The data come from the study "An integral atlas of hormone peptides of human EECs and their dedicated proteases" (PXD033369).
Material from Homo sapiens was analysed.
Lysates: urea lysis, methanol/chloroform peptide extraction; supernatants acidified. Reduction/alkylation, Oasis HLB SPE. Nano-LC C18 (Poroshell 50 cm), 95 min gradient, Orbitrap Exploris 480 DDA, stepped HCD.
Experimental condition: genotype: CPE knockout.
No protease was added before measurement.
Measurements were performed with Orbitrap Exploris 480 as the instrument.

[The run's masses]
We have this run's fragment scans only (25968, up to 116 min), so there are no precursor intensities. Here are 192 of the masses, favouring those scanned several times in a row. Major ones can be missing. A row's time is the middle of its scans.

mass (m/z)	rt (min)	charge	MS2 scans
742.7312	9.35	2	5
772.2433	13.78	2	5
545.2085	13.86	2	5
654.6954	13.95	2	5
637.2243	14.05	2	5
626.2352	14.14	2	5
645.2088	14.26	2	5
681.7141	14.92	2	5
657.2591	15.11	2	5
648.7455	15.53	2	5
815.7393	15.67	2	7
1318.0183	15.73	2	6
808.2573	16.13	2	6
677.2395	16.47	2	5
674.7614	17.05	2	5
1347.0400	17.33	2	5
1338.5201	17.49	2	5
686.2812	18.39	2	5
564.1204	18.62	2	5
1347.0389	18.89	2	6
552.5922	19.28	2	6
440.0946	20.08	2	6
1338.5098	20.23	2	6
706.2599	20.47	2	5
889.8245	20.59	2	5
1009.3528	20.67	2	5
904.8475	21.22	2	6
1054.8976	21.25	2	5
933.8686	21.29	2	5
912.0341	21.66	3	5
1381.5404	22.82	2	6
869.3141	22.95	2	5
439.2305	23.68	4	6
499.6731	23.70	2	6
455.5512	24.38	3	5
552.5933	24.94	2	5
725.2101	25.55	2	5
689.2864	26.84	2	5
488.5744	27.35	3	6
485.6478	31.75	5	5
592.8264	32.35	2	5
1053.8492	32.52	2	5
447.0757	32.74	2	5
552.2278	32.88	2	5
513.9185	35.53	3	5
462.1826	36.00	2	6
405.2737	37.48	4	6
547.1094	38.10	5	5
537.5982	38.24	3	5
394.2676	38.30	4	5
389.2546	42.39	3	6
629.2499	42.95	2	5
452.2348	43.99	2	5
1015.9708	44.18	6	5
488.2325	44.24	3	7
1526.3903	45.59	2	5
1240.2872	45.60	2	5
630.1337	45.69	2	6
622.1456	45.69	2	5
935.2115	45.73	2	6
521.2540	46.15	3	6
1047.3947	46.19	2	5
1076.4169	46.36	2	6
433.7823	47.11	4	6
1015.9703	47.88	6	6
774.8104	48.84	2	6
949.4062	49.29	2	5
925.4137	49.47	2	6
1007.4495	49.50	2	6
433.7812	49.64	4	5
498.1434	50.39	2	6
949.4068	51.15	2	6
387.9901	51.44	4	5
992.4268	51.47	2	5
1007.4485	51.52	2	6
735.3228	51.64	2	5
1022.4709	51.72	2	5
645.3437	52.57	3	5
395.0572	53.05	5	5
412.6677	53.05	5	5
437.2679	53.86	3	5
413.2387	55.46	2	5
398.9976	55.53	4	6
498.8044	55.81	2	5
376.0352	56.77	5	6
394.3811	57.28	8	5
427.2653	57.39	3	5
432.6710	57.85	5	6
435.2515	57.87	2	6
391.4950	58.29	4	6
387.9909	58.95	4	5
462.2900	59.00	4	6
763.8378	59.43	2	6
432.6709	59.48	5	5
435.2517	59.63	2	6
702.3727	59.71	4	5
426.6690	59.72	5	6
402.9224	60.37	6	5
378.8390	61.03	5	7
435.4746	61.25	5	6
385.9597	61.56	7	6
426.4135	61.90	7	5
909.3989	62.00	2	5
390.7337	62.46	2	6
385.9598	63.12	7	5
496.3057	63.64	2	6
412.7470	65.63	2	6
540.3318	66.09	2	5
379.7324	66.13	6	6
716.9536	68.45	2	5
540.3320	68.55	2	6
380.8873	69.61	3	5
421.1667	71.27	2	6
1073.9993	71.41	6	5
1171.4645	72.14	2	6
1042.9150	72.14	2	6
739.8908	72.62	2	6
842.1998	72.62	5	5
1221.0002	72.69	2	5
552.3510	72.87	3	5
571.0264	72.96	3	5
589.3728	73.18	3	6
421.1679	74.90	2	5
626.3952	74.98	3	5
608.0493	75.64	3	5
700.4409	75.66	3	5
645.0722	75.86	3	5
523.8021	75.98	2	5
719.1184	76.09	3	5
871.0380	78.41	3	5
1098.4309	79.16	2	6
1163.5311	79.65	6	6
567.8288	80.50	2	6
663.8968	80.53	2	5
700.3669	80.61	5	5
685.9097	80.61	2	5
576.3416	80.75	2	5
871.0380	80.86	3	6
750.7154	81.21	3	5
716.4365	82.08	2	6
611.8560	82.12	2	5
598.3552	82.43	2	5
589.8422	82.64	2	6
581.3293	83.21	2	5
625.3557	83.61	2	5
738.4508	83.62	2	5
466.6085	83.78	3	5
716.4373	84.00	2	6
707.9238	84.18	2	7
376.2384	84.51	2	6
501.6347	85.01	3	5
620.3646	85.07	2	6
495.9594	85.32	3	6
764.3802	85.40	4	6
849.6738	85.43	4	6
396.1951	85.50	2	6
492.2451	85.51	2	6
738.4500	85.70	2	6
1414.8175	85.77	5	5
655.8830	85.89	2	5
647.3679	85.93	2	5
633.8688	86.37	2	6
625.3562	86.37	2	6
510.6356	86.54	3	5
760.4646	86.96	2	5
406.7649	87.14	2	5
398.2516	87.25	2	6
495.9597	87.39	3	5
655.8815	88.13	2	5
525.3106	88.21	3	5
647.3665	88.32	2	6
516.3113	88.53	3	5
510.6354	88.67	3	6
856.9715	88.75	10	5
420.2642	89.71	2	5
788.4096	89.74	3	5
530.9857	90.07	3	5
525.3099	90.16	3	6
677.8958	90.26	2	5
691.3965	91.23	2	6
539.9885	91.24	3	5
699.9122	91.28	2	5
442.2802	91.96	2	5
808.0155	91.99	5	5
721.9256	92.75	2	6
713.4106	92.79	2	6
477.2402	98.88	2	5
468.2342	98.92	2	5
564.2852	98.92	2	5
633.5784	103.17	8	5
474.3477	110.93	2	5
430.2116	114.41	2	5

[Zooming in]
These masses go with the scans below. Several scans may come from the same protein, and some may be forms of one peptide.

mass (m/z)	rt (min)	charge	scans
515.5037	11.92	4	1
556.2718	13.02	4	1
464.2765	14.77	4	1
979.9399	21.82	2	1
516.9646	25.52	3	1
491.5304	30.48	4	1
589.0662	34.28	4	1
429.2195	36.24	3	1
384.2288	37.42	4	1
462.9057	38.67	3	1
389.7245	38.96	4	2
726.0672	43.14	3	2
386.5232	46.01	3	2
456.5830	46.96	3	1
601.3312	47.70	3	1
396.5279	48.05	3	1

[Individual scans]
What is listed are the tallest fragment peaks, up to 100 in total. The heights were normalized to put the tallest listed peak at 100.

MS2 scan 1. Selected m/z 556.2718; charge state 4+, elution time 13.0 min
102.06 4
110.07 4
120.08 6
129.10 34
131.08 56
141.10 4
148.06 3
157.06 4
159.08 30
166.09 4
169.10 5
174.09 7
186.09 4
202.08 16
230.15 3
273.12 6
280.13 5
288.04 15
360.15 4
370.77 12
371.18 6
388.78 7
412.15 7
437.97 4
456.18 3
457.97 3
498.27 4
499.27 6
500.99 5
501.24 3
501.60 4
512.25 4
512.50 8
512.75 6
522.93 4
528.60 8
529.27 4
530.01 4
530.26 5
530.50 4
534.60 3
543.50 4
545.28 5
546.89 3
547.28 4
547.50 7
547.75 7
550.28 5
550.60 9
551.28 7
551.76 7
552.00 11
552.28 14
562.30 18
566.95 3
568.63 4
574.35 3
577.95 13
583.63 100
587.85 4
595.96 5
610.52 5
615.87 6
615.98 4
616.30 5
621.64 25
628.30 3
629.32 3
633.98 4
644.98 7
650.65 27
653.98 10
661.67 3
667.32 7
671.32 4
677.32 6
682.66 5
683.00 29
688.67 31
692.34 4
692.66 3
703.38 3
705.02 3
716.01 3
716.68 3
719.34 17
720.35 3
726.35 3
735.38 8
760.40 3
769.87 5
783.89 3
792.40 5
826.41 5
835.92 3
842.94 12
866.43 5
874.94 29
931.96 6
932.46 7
Hits:
1. SANSNPAM[+15.9949]APRERKAGC[+57.0215]KNF (0.90)
Identified fragments:
166.09: y1
280.13: y2
826.41: y14^2
551.28: y14^3
874.94: y15^2
583.63: y15^3
931.96: y16^2
621.64: y16^3
650.65: y17^3
688.67: y18^3
159.08: b2
273.12: b3
360.15: b4
552.28: b16^3
842.94: y15-CH4SO^2
866.43: y15-NH3^2
456.18: b5-H2O
131.08: a2
551.76: prec-H2O^4
141.10: int PA-CO
169.10: int PA
174.09: int NS-CO
186.09: int AN
202.08: int NS
102.06: E immonium
120.08: F immonium
932.46: y16^2+i

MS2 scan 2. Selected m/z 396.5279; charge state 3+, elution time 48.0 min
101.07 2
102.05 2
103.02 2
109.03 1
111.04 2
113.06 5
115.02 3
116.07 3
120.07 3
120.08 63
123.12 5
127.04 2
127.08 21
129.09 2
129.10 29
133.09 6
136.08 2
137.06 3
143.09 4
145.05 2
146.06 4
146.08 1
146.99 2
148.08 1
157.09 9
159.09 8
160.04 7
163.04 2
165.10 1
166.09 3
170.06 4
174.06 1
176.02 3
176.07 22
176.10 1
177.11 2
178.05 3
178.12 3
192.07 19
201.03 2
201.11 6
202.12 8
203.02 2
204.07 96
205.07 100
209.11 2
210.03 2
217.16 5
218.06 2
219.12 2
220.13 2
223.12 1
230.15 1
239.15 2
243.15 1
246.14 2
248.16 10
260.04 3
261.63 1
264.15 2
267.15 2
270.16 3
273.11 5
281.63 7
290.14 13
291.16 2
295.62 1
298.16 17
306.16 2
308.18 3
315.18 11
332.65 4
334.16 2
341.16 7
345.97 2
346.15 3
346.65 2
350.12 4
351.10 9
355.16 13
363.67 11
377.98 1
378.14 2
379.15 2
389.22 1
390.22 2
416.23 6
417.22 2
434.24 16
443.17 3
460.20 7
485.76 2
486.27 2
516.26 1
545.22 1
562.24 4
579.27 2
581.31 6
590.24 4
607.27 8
Hits:
1. GC[+57.0215]KNFFWKT (0.99)
Identified fragments:
120.07: y1
248.16: y2
434.24: y3
581.31: y4
291.16: y4^2
485.76: y7^2
218.06: b2
346.15: b3
460.20: b4
607.27: b5
102.05: y1-H2O
230.15: y2-H2O
116.07: y2-NH3^2
416.23: y3-H2O
417.22: y3-NH3
209.11: y3-NH3^2
443.17: b4-NH3
590.24: b5-NH3
295.62: b5-NH3^2
579.27: a5
390.22: int KNF
120.08: F immonium
159.09: W immonium

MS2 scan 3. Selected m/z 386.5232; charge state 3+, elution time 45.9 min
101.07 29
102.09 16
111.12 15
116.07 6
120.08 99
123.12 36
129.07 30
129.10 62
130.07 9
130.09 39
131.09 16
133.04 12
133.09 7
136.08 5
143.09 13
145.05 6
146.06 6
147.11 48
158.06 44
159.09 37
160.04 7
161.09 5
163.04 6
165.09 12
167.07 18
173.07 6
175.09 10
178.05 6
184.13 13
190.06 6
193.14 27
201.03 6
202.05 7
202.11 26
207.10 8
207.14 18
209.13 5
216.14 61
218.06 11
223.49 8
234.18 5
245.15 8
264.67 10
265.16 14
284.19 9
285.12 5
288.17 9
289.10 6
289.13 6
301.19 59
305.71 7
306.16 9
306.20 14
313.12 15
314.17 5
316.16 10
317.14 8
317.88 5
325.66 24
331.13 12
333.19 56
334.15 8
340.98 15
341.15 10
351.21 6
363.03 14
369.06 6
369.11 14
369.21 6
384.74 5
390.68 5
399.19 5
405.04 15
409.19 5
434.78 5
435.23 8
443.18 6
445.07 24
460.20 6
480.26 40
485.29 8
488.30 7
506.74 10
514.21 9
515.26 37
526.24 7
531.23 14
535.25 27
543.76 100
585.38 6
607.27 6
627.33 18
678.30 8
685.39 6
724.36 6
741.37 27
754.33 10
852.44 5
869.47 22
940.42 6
Hits:
1. AGC[+57.0215]KNFFWK (0.99)
Identified fragments:
147.11: y1
333.19: y2
480.26: y3
627.33: y4
314.17: y4^2
741.37: y5
869.47: y6
515.26: y7^2
543.76: y8^2
129.07: b2
289.10: b3
531.23: b5
678.30: b6
129.10: y1-H2O
130.09: y1-NH3
316.16: y2-NH3
852.44: y6-NH3
506.74: y7-NH3^2
535.25: y8-NH3^2
514.21: b5-NH3
101.07: a2
190.06: int GC[+57.0215]-CO
218.06: int GC[+57.0215]
289.13: int C[+57.0215]K
306.16: int FW-CO
334.15: int FW
409.19: int NFF
460.20: int GC[+57.0215]KN
120.08: F immonium
133.04: C(cam) immonium
159.09: W immonium

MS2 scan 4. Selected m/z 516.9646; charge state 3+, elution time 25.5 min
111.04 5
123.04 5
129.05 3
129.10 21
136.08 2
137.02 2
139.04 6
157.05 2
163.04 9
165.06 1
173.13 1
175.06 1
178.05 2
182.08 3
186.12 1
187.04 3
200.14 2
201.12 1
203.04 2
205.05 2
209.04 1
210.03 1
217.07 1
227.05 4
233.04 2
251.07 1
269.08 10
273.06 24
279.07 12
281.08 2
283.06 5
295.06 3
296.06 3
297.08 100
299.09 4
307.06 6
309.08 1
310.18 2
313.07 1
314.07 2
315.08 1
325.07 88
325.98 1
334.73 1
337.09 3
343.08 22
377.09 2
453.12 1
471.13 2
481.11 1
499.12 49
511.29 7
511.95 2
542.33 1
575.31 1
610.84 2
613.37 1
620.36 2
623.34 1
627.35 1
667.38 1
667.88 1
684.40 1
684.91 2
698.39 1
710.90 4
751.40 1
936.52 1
Hits:
1. KSLAAAAGKQELAKY (0.90)
Identified fragments:
182.08: y1
310.18: y2
623.34: y5
751.40: y6
936.52: y8
575.31: y11^2
610.84: y12^2
667.38: y13^2
710.90: y14^2
542.33: b6
613.37: b7
620.36: b13^2
684.40: b14^2
511.29: prec-NH3^3
136.08: Y immonium
667.88: y13^2+i
684.91: b14^2+i

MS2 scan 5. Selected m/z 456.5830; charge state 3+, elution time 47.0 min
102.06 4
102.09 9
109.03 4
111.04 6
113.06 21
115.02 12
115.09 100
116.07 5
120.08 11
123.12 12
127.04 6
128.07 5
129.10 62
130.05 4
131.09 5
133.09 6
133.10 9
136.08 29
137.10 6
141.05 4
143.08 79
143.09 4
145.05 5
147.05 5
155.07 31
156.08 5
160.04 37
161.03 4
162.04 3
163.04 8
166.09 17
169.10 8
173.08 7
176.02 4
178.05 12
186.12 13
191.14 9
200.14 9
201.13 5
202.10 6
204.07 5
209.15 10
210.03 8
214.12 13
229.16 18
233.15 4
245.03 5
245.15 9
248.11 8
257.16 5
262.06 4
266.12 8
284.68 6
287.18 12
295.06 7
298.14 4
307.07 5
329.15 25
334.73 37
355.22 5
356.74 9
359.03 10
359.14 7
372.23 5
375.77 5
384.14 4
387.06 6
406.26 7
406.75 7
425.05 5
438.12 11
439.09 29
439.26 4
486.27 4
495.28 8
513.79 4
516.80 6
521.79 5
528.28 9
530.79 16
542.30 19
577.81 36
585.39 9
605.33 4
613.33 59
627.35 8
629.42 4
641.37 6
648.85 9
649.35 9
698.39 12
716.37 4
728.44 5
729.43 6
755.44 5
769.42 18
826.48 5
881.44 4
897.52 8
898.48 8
Hits:
1. AAAAGKQELAKYF (0.99)
Identified fragments:
166.09: y1
329.15: y2
528.28: y4
641.37: y5
513.79: y8^2
542.30: y9^2
577.81: y10^2
613.33: y11^2
648.85: y12^2
143.08: b2
214.12: b3
881.44: y7-NH3
115.09: a2
186.12: a3
257.16: int AGK
102.06: E immonium
120.08: F immonium
136.08: Y immonium
649.35: y12^2+i

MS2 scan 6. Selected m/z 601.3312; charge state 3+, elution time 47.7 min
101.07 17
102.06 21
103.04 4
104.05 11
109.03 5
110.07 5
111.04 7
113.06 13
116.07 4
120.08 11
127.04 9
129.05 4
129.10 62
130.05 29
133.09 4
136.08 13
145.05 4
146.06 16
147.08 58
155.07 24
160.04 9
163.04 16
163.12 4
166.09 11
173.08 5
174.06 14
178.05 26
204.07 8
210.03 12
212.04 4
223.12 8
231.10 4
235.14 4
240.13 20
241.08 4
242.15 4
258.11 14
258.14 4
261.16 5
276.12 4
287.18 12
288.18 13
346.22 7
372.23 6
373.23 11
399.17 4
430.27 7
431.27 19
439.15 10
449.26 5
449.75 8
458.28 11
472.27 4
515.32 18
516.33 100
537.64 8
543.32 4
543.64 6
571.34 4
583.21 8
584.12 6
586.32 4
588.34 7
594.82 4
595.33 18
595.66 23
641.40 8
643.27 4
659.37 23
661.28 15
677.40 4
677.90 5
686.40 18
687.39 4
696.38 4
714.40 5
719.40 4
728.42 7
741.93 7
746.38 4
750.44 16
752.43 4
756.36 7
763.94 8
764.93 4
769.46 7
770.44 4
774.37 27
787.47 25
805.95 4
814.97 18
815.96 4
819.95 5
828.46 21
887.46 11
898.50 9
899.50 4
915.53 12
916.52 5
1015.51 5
Hits:
1. [+42.0106]-MEKTELIQKAKLAEQ (0.99)
Identified fragments:
147.08: y1
276.12: y2
588.34: y5
659.37: y6
787.47: y7
915.53: y8
571.34: y10^2
686.40: y12^2
750.44: y13^2
814.97: y14^2
543.64: y14^3
174.06: b1
661.28: b5
774.37: b6
887.46: b7
1015.51: b8
728.42: b12^2
763.94: b13^2
828.46: b14^2
130.05: y1-NH3
258.11: y2-H2O
769.46: y7-H2O
770.44: y7-NH3
898.50: y8-NH3
449.26: y8-H2O^2
449.75: y8-NH3^2
677.40: y12-H2O^2
741.93: y13-NH3^2
805.95: y14-H2O^2
643.27: b5-H2O
756.36: b6-H2O
719.40: b12-H2O^2
819.95: b14-NH3^2
146.06: a1
746.38: a6
595.33: prec-H2O^3
595.66: prec-NH3^3
240.13: int EK-H2O
242.15: int IQ
258.14: int EK
101.07: Q immonium
102.06: E immonium
104.05: M immonium
677.90: y12-H2O^2+i

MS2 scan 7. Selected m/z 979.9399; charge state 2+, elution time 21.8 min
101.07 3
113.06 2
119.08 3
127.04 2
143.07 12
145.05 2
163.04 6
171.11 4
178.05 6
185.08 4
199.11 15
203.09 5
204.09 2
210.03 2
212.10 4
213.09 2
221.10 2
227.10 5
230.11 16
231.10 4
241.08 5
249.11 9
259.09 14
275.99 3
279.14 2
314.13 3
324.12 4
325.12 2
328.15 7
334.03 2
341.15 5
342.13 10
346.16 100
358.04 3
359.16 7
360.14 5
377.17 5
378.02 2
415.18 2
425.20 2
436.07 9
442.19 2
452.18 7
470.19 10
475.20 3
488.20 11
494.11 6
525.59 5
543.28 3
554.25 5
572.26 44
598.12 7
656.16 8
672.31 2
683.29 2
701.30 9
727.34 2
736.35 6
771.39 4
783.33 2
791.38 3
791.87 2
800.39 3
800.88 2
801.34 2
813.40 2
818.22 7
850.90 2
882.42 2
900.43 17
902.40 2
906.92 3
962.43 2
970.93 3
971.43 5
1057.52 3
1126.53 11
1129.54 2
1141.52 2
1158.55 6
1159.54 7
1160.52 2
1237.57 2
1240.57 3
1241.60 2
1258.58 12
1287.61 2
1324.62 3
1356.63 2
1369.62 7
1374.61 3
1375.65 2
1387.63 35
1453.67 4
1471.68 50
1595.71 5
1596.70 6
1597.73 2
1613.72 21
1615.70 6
Hits:
1. EETQPSETKEVEPEPTE (0.99)
Identified fragments:
249.11: y2
346.16: y3
475.20: y4
572.26: y5
701.30: y6
1158.55: y10
1287.61: y11
1471.68: y13
736.35: y13^2
850.90: y15^2
259.09: b2
360.14: b3
488.20: b4
1258.58: b11
1387.63: b12
1613.72: b14
328.15: y3-H2O
554.25: y5-H2O
683.29: y6-H2O
1356.63: y12-H2O
1453.67: y13-H2O
727.34: y13-H2O^2
241.08: b2-H2O
342.13: b3-H2O
470.19: b4-H2O
1240.57: b11-H2O
1369.62: b12-H2O
1595.71: b14-H2O
1596.70: b14-NH3
231.10: a2
970.93: prec-H2O^2
971.43: prec-NH3^2
171.11: int PT-CO
199.11: int PT
212.10: int TQ-H2O
227.10: int EP
230.11: int TQ
314.13: int PSE
341.15: int ETQ-H2O
359.16: int ETQ
415.18: int PSET
425.20: int PEPT
442.19: int QPSE
543.28: int PSETK
101.07: Q immonium

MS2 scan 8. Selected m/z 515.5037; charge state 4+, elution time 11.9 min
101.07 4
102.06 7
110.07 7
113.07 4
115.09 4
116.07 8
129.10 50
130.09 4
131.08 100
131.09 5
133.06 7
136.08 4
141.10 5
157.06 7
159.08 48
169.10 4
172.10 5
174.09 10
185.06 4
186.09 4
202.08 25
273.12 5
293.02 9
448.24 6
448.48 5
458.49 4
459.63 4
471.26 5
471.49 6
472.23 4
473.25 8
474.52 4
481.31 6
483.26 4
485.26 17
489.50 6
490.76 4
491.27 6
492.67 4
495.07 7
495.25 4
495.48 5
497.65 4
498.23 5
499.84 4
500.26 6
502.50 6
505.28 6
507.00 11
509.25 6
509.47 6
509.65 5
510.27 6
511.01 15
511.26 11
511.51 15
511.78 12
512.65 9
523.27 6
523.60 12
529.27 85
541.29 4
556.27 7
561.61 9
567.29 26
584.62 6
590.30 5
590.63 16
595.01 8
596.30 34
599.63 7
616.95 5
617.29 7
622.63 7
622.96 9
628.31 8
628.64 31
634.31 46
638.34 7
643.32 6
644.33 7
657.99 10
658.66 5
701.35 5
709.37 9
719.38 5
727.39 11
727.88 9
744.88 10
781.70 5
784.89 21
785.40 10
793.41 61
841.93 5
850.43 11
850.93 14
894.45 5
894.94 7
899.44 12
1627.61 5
Relative to scan 1, the neutral mass is about 163.07 Da lighter. The peaks in common include that scan's b2 and b3. Moved by the same mass, divided by the ion's charge: scan 1's y14^2 to 744.88 (y13^2 here), y15^2 to 793.41 (y14^2 here), y15^3 to 529.27 (y14^3 here), y16^2 to 850.43 (y15^2 here), y16^3 to 567.29 (y15^3 here).
Hits:
1. SANSNPAMAPRERKAGC[+57.0215]KN (0.99)
Identified fragments:
133.06: y1
131.08: y2^2
709.37: y12^2
744.88: y13^2
793.41: y14^2
529.27: y14^3
850.43: y15^2
567.29: y15^3
596.30: y16^3
634.31: y17^3
657.99: y18^3
159.08: b2
273.12: b3
784.89: y14-NH3^2
141.10: int PA-CO
169.10: int PA
174.09: int NS-CO
186.09: int AN
202.08: int NS
102.06: E immonium
850.93: y15^2+i

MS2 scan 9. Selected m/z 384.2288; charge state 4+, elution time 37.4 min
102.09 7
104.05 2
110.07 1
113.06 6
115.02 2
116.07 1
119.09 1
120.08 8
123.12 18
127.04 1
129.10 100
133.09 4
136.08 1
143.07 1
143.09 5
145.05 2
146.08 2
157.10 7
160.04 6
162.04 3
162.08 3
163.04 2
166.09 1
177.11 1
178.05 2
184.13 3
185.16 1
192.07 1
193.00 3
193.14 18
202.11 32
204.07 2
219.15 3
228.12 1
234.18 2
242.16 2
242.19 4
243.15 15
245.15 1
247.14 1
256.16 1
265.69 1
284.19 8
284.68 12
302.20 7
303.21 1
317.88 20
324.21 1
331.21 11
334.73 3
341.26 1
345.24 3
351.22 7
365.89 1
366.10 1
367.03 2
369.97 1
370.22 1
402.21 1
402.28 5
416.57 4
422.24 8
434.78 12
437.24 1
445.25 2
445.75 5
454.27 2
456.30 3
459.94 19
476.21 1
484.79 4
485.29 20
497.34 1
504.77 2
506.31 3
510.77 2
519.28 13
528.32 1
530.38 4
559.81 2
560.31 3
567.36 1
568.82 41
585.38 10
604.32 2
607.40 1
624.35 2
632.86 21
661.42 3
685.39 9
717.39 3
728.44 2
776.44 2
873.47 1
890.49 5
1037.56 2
Hits:
1. GVIKVFNDMKVRK (0.99)
Identified fragments:
402.28: y3
530.38: y4
265.69: y4^2
661.42: y5
331.21: y5^2
776.44: y6
890.49: y7
445.75: y7^2
1037.56: y8
519.28: y8^2
568.82: y9^2
632.86: y10^2
422.24: y10^3
459.94: y11^3
369.97: y12^4
157.10: b2
497.34: b5
437.24: y7-NH3^2
510.77: y8-NH3^2
559.81: y9-H2O^2
560.31: y9-NH3^2
624.35: y10-NH3^2
685.39: b12-H2O^2
129.10: a2
242.19: a3
219.15: int VF-CO
247.14: int VF
341.26: int VIK
476.21: int VFND
104.05: M immonium
120.08: F immonium
370.22: y12^4+i

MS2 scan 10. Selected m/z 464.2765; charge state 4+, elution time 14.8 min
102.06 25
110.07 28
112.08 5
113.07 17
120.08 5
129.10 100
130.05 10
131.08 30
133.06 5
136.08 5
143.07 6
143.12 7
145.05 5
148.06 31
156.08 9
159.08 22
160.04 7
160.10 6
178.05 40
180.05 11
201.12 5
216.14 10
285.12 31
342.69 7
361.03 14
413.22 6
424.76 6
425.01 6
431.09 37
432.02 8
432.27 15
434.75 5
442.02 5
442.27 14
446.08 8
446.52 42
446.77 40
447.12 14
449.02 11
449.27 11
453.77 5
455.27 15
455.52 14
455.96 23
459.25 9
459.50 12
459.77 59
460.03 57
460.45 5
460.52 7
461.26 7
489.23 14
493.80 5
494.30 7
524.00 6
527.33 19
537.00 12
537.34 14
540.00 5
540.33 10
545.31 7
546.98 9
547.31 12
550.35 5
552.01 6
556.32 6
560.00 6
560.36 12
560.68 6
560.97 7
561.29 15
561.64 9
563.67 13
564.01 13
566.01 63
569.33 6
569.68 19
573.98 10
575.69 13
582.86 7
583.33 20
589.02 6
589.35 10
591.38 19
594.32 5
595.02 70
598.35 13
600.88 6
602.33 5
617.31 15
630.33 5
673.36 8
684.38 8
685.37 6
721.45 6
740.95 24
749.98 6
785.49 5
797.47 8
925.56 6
Hits:
1. ASSKDAIKKKLTGIKHE (0.99)
Identified fragments:
148.06: y1
285.12: y2
413.22: y3
583.33: y5
684.38: y6
342.69: y6^2
925.56: y8
527.33: y9^2
591.38: y10^2
455.96: y12^3
740.95: y13^2
494.30: y13^3
537.00: y14^3
566.01: y15^3
424.76: y15^4
595.02: y16^3
446.52: y16^4
159.08: b2
489.23: b5
673.36: b7
721.45: b14^2
785.49: b15^2
524.00: b15^3
569.68: b16^3
130.05: y1-H2O
582.86: y10-NH3^2
131.08: a2
459.77: prec-H2O^4
460.03: prec-NH3^4
216.14: int SK
102.06: E immonium
110.07: H immonium
425.01: y15^4+i
446.77: y16^4+i
537.34: y14^3+i

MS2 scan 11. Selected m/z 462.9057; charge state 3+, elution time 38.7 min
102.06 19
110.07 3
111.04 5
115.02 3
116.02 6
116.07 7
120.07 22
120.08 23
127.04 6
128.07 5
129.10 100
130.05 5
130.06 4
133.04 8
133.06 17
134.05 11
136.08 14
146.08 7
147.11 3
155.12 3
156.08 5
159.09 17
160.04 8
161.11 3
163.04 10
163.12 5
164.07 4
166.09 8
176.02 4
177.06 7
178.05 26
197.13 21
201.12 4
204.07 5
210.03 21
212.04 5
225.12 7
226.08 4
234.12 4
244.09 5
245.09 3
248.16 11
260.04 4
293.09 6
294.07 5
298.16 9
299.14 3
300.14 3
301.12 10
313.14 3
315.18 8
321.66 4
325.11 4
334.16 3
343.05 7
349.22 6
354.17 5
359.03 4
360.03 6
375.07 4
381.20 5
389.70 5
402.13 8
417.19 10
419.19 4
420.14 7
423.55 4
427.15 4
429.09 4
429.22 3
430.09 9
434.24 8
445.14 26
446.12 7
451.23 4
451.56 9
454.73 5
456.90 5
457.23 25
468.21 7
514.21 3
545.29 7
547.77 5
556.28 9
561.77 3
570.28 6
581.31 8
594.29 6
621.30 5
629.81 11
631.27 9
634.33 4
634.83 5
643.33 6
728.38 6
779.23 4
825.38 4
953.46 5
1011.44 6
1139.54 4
Against scan 2, this peptide measures about 199.13 Da heavier. Recurring here: that scan's y1, y2, y3 and y4. Moved by the same mass: that scan's b2 to 417.19 (b4 here), b3 to 545.29 (b5 here).
Hits:
1. KAGC[+57.0215]KNFFWKT (0.99)
Identified fragments:
120.07: y1
248.16: y2
434.24: y3
581.31: y4
728.38: y5
594.29: y9^2
629.81: y10^2
417.19: b4
545.29: b5
953.46: b8
1139.54: b9
570.28: b9^2
634.33: b10^2
102.06: y1-H2O
116.07: y2-NH3^2
621.30: y10-NH3^2
120.08: b3-H2O^2
321.66: b6-NH3^2
561.77: b9-NH3^2
456.90: prec-H2O^3
457.23: prec-NH3^3
133.04: C(cam) immonium
159.09: W immonium
634.83: b10^2+i

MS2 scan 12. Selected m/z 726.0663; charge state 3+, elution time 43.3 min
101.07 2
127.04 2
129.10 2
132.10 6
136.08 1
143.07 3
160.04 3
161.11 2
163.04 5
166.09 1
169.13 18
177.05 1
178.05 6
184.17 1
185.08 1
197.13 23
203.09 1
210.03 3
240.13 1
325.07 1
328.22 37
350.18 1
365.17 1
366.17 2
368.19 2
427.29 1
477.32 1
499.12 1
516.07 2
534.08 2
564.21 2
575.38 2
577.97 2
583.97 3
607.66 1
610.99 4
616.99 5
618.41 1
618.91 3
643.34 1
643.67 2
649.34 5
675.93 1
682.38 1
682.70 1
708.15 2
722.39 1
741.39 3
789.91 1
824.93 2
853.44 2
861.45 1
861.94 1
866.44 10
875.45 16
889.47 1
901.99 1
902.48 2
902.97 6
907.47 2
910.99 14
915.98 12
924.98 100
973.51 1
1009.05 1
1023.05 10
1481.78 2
Hits:
1. [-17.0265]-QKQPEKNAGPTARTSATVPVL (0.90)
Identified fragments:
132.10: y1
328.22: y3
427.29: y4
240.13: b2
368.19: b3
722.39: b6
907.47: b8
824.93: b16^2
875.45: b17^2
924.98: b18^2
973.51: b19^2
1023.05: b20^2
350.18: b3-H2O
866.44: b17-H2O^2
915.98: b18-H2O^2
169.13: int VP-CO
197.13: int VP
101.07: Q immonium

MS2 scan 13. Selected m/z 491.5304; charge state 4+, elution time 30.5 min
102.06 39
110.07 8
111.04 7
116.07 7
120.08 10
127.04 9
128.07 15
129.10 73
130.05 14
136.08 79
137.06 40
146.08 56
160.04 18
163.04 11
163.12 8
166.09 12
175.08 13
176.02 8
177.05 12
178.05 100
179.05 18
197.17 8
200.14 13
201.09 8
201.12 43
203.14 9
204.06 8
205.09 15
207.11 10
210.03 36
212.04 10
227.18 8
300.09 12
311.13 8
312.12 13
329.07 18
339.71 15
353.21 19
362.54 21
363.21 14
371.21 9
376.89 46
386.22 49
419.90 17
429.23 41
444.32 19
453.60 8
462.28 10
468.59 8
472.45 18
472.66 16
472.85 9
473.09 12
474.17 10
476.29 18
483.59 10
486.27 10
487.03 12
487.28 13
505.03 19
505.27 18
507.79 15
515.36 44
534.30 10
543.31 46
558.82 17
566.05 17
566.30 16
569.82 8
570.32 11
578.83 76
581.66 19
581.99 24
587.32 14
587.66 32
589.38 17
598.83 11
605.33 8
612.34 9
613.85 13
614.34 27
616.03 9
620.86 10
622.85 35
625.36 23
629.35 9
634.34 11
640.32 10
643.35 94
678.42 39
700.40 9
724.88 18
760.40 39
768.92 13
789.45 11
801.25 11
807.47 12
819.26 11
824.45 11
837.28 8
Hits:
1. RTKKNKEEAAEYAKLLA (0.99)
Identified fragments:
203.14: y2
444.32: y4
515.36: y5
678.42: y6
339.71: y6^2
807.47: y7
507.79: b8^2
543.31: b9^2
362.54: b9^3
578.83: b10^2
386.22: b10^3
643.35: b11^2
429.23: b11^3
724.88: b12^2
483.59: b12^3
760.40: b13^2
824.45: b14^2
587.66: b15^3
625.36: b16^3
789.45: y7-H2O
534.30: b9-H2O^2
569.82: b10-H2O^2
570.32: b10-NH3^2
634.34: b11-H2O^2
487.03: prec-H2O^4
487.28: prec-NH3^4
363.21: int YAK
476.29: int YAKL
102.06: E immonium
136.08: Y immonium

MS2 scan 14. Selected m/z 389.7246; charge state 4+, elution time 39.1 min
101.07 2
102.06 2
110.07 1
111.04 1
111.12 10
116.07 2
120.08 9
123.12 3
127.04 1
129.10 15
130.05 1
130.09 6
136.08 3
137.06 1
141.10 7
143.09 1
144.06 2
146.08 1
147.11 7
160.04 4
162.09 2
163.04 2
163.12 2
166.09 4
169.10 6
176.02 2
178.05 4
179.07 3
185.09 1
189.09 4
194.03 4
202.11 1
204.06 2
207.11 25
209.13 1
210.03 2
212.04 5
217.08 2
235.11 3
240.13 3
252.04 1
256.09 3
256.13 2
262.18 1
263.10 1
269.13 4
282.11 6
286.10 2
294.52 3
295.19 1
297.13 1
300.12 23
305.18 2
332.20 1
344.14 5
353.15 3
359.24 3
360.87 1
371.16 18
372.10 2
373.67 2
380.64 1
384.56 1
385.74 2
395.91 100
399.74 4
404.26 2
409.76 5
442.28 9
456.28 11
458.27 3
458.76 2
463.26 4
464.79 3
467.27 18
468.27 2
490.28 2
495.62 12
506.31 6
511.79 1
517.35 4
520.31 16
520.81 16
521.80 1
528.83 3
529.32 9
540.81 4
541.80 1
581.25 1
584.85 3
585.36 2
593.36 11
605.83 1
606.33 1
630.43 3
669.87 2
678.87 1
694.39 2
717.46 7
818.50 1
Hits:
1. APSDPRLRQFLQK (0.98)
Identified fragments:
147.11: y1
332.20: y5^2
593.36: y9^2
395.91: y9^3
694.39: y11^2
463.26: y11^3
495.62: y12^3
169.10: b2
371.16: b4
129.10: y1-H2O
130.09: y1-NH3
584.85: y9-NH3^2
353.15: b4-H2O
141.10: a2
282.11: int PSD-H2O
300.12: int PSD
101.07: Q immonium
120.08: F immonium

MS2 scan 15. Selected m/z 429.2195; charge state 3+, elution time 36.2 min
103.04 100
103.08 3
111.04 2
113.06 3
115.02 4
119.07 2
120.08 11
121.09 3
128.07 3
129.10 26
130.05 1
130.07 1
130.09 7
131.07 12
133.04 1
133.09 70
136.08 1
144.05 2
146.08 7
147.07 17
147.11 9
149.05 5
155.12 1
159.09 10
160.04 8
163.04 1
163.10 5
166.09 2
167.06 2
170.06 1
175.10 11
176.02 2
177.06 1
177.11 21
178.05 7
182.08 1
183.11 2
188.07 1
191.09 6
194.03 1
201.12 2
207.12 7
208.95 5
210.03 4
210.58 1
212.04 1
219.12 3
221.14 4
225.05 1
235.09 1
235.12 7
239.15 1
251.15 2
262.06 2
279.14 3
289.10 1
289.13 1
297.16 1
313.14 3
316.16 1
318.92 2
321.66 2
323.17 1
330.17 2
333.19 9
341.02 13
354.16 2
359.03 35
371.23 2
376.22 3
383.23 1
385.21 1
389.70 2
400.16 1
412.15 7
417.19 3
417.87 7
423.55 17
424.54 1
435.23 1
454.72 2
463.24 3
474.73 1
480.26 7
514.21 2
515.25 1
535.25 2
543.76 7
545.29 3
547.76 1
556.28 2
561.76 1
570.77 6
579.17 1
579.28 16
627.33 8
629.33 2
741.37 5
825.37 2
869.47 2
Against scan 11, this peptide measures about 101.06 Da lighter. The peaks in common include scan 11's b4 and b5. Shifted by that mass, divided by the ion's charge: scan 11's y4 to 480.26 (y3 here), y5 to 627.33 (y4 here), y9^2 to 543.76 (y8^2 here), y10^2 to 579.28 (y9^2 here).
Hits:
1. KAGC[+57.0215]KNFFWK (0.90)
Identified fragments:
147.11: y1
333.19: y2
480.26: y3
627.33: y4
741.37: y5
869.47: y6
435.23: y6^2
515.25: y7^2
543.76: y8^2
579.28: y9^2
417.19: b4
545.29: b5
330.17: b6^2
129.10: y1-H2O
130.09: y1-NH3
316.16: y2-NH3
463.24: y3-NH3
535.25: y8-NH3^2
570.77: y9-NH3^2
183.11: b2-NH3
239.15: b3-H2O
120.08: b3-H2O^2
400.16: b4-NH3
321.66: b6-NH3^2
561.76: b9-NH3^2
423.55: prec-NH3^3
289.10: int AGC[+57.0215]
133.04: C(cam) immonium
159.09: W immonium

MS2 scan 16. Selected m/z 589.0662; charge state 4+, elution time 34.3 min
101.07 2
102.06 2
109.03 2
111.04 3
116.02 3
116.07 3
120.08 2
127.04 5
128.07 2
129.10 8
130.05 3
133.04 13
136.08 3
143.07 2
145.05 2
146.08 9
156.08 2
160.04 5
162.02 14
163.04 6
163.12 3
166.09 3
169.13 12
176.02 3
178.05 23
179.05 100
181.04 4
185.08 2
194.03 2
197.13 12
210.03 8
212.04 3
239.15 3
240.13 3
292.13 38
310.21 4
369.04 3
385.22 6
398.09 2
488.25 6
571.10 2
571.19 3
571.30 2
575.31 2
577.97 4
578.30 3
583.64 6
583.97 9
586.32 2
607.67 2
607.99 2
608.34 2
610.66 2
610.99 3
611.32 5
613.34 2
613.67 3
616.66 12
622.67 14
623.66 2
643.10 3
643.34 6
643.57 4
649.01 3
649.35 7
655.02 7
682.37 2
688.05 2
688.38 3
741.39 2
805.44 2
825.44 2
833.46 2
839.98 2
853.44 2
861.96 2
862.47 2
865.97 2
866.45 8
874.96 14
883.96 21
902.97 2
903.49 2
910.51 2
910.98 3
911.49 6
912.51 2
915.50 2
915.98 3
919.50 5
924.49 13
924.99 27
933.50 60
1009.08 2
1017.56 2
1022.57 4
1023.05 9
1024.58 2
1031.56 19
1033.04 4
Hits:
1. QKQPEKNAGPTARTSATVPVLC[+57.0215] (0.90)
Identified fragments:
179.05: y1
292.13: y2
488.25: y4
688.38: y6
385.22: b3
611.32: b5
924.49: b8
883.96: b17^2
933.50: b18^2
622.67: b18^3
655.02: b19^3
1031.56: b20^2
688.05: b20^3
741.39: y7-H2O
239.15: b2-H2O
240.13: b2-NH3
120.08: b2-H2O^2
874.96: b17-H2O^2
924.99: b18-NH3^2
1023.05: b20-NH3^2
101.07: a1
169.13: int VP-CO
197.13: int VP
310.21: int PVL
102.06: E immonium
133.04: C(cam) immonium

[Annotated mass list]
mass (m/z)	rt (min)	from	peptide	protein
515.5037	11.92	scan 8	SANSNPAMAPRERKAGC[+57.0215]KN	SST
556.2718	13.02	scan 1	SANSNPAM[+15.9949]APRERKAGC[+57.0215]KNF	SST
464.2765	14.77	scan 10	ASSKDAIKKKLTGIKHE	CFL1
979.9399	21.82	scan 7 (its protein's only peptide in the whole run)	EETQPSETKEVEPEPTE	EIF2S2 (rests on one peptide)
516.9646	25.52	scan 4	KSLAAAAGKQELAKY	SST
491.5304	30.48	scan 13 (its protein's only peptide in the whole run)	RTKKNKEEAAEYAKLLA	RPS6 (rests on one peptide)
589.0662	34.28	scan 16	QKQPEKNAGPTARTSATVPVLC[+57.0215]	CXCL16
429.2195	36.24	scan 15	KAGC[+57.0215]KNFFWK	SST
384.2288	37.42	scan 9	GVIKVFNDMKVRK	CFL1
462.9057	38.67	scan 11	KAGC[+57.0215]KNFFWKT	SST
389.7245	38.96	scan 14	APSDPRLRQFLQK	SST
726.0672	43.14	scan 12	[-17.0265]-QKQPEKNAGPTARTSATVPVL	CXCL16
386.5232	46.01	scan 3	AGC[+57.0215]KNFFWK	SST
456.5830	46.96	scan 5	AAAAGKQELAKYF	SST
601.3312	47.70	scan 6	[+42.0106]-MEKTELIQKAKLAEQ	YWHAQ
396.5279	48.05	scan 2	GC[+57.0215]KNFFWKT	SST

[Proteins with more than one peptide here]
- Scans 1, 2, 3, 4, 5, 8, 11, 14 and 15: 9 peptides of Somatostatin (SST, P61278). These scans cover residues 25-52 and 89-112 of its 116 residues.
- Scans 9 and 10: 2 peptides of Cofilin-1 (CFL1, P23528). These scans cover residues 10-22 and 118-134 of its 166 residues.
- Scans 12 and 16: 2 peptides of C-X-C motif chemokine 16 (CXCL16, Q9H2A7). These scans cover residues 189-210 of its 254 residues.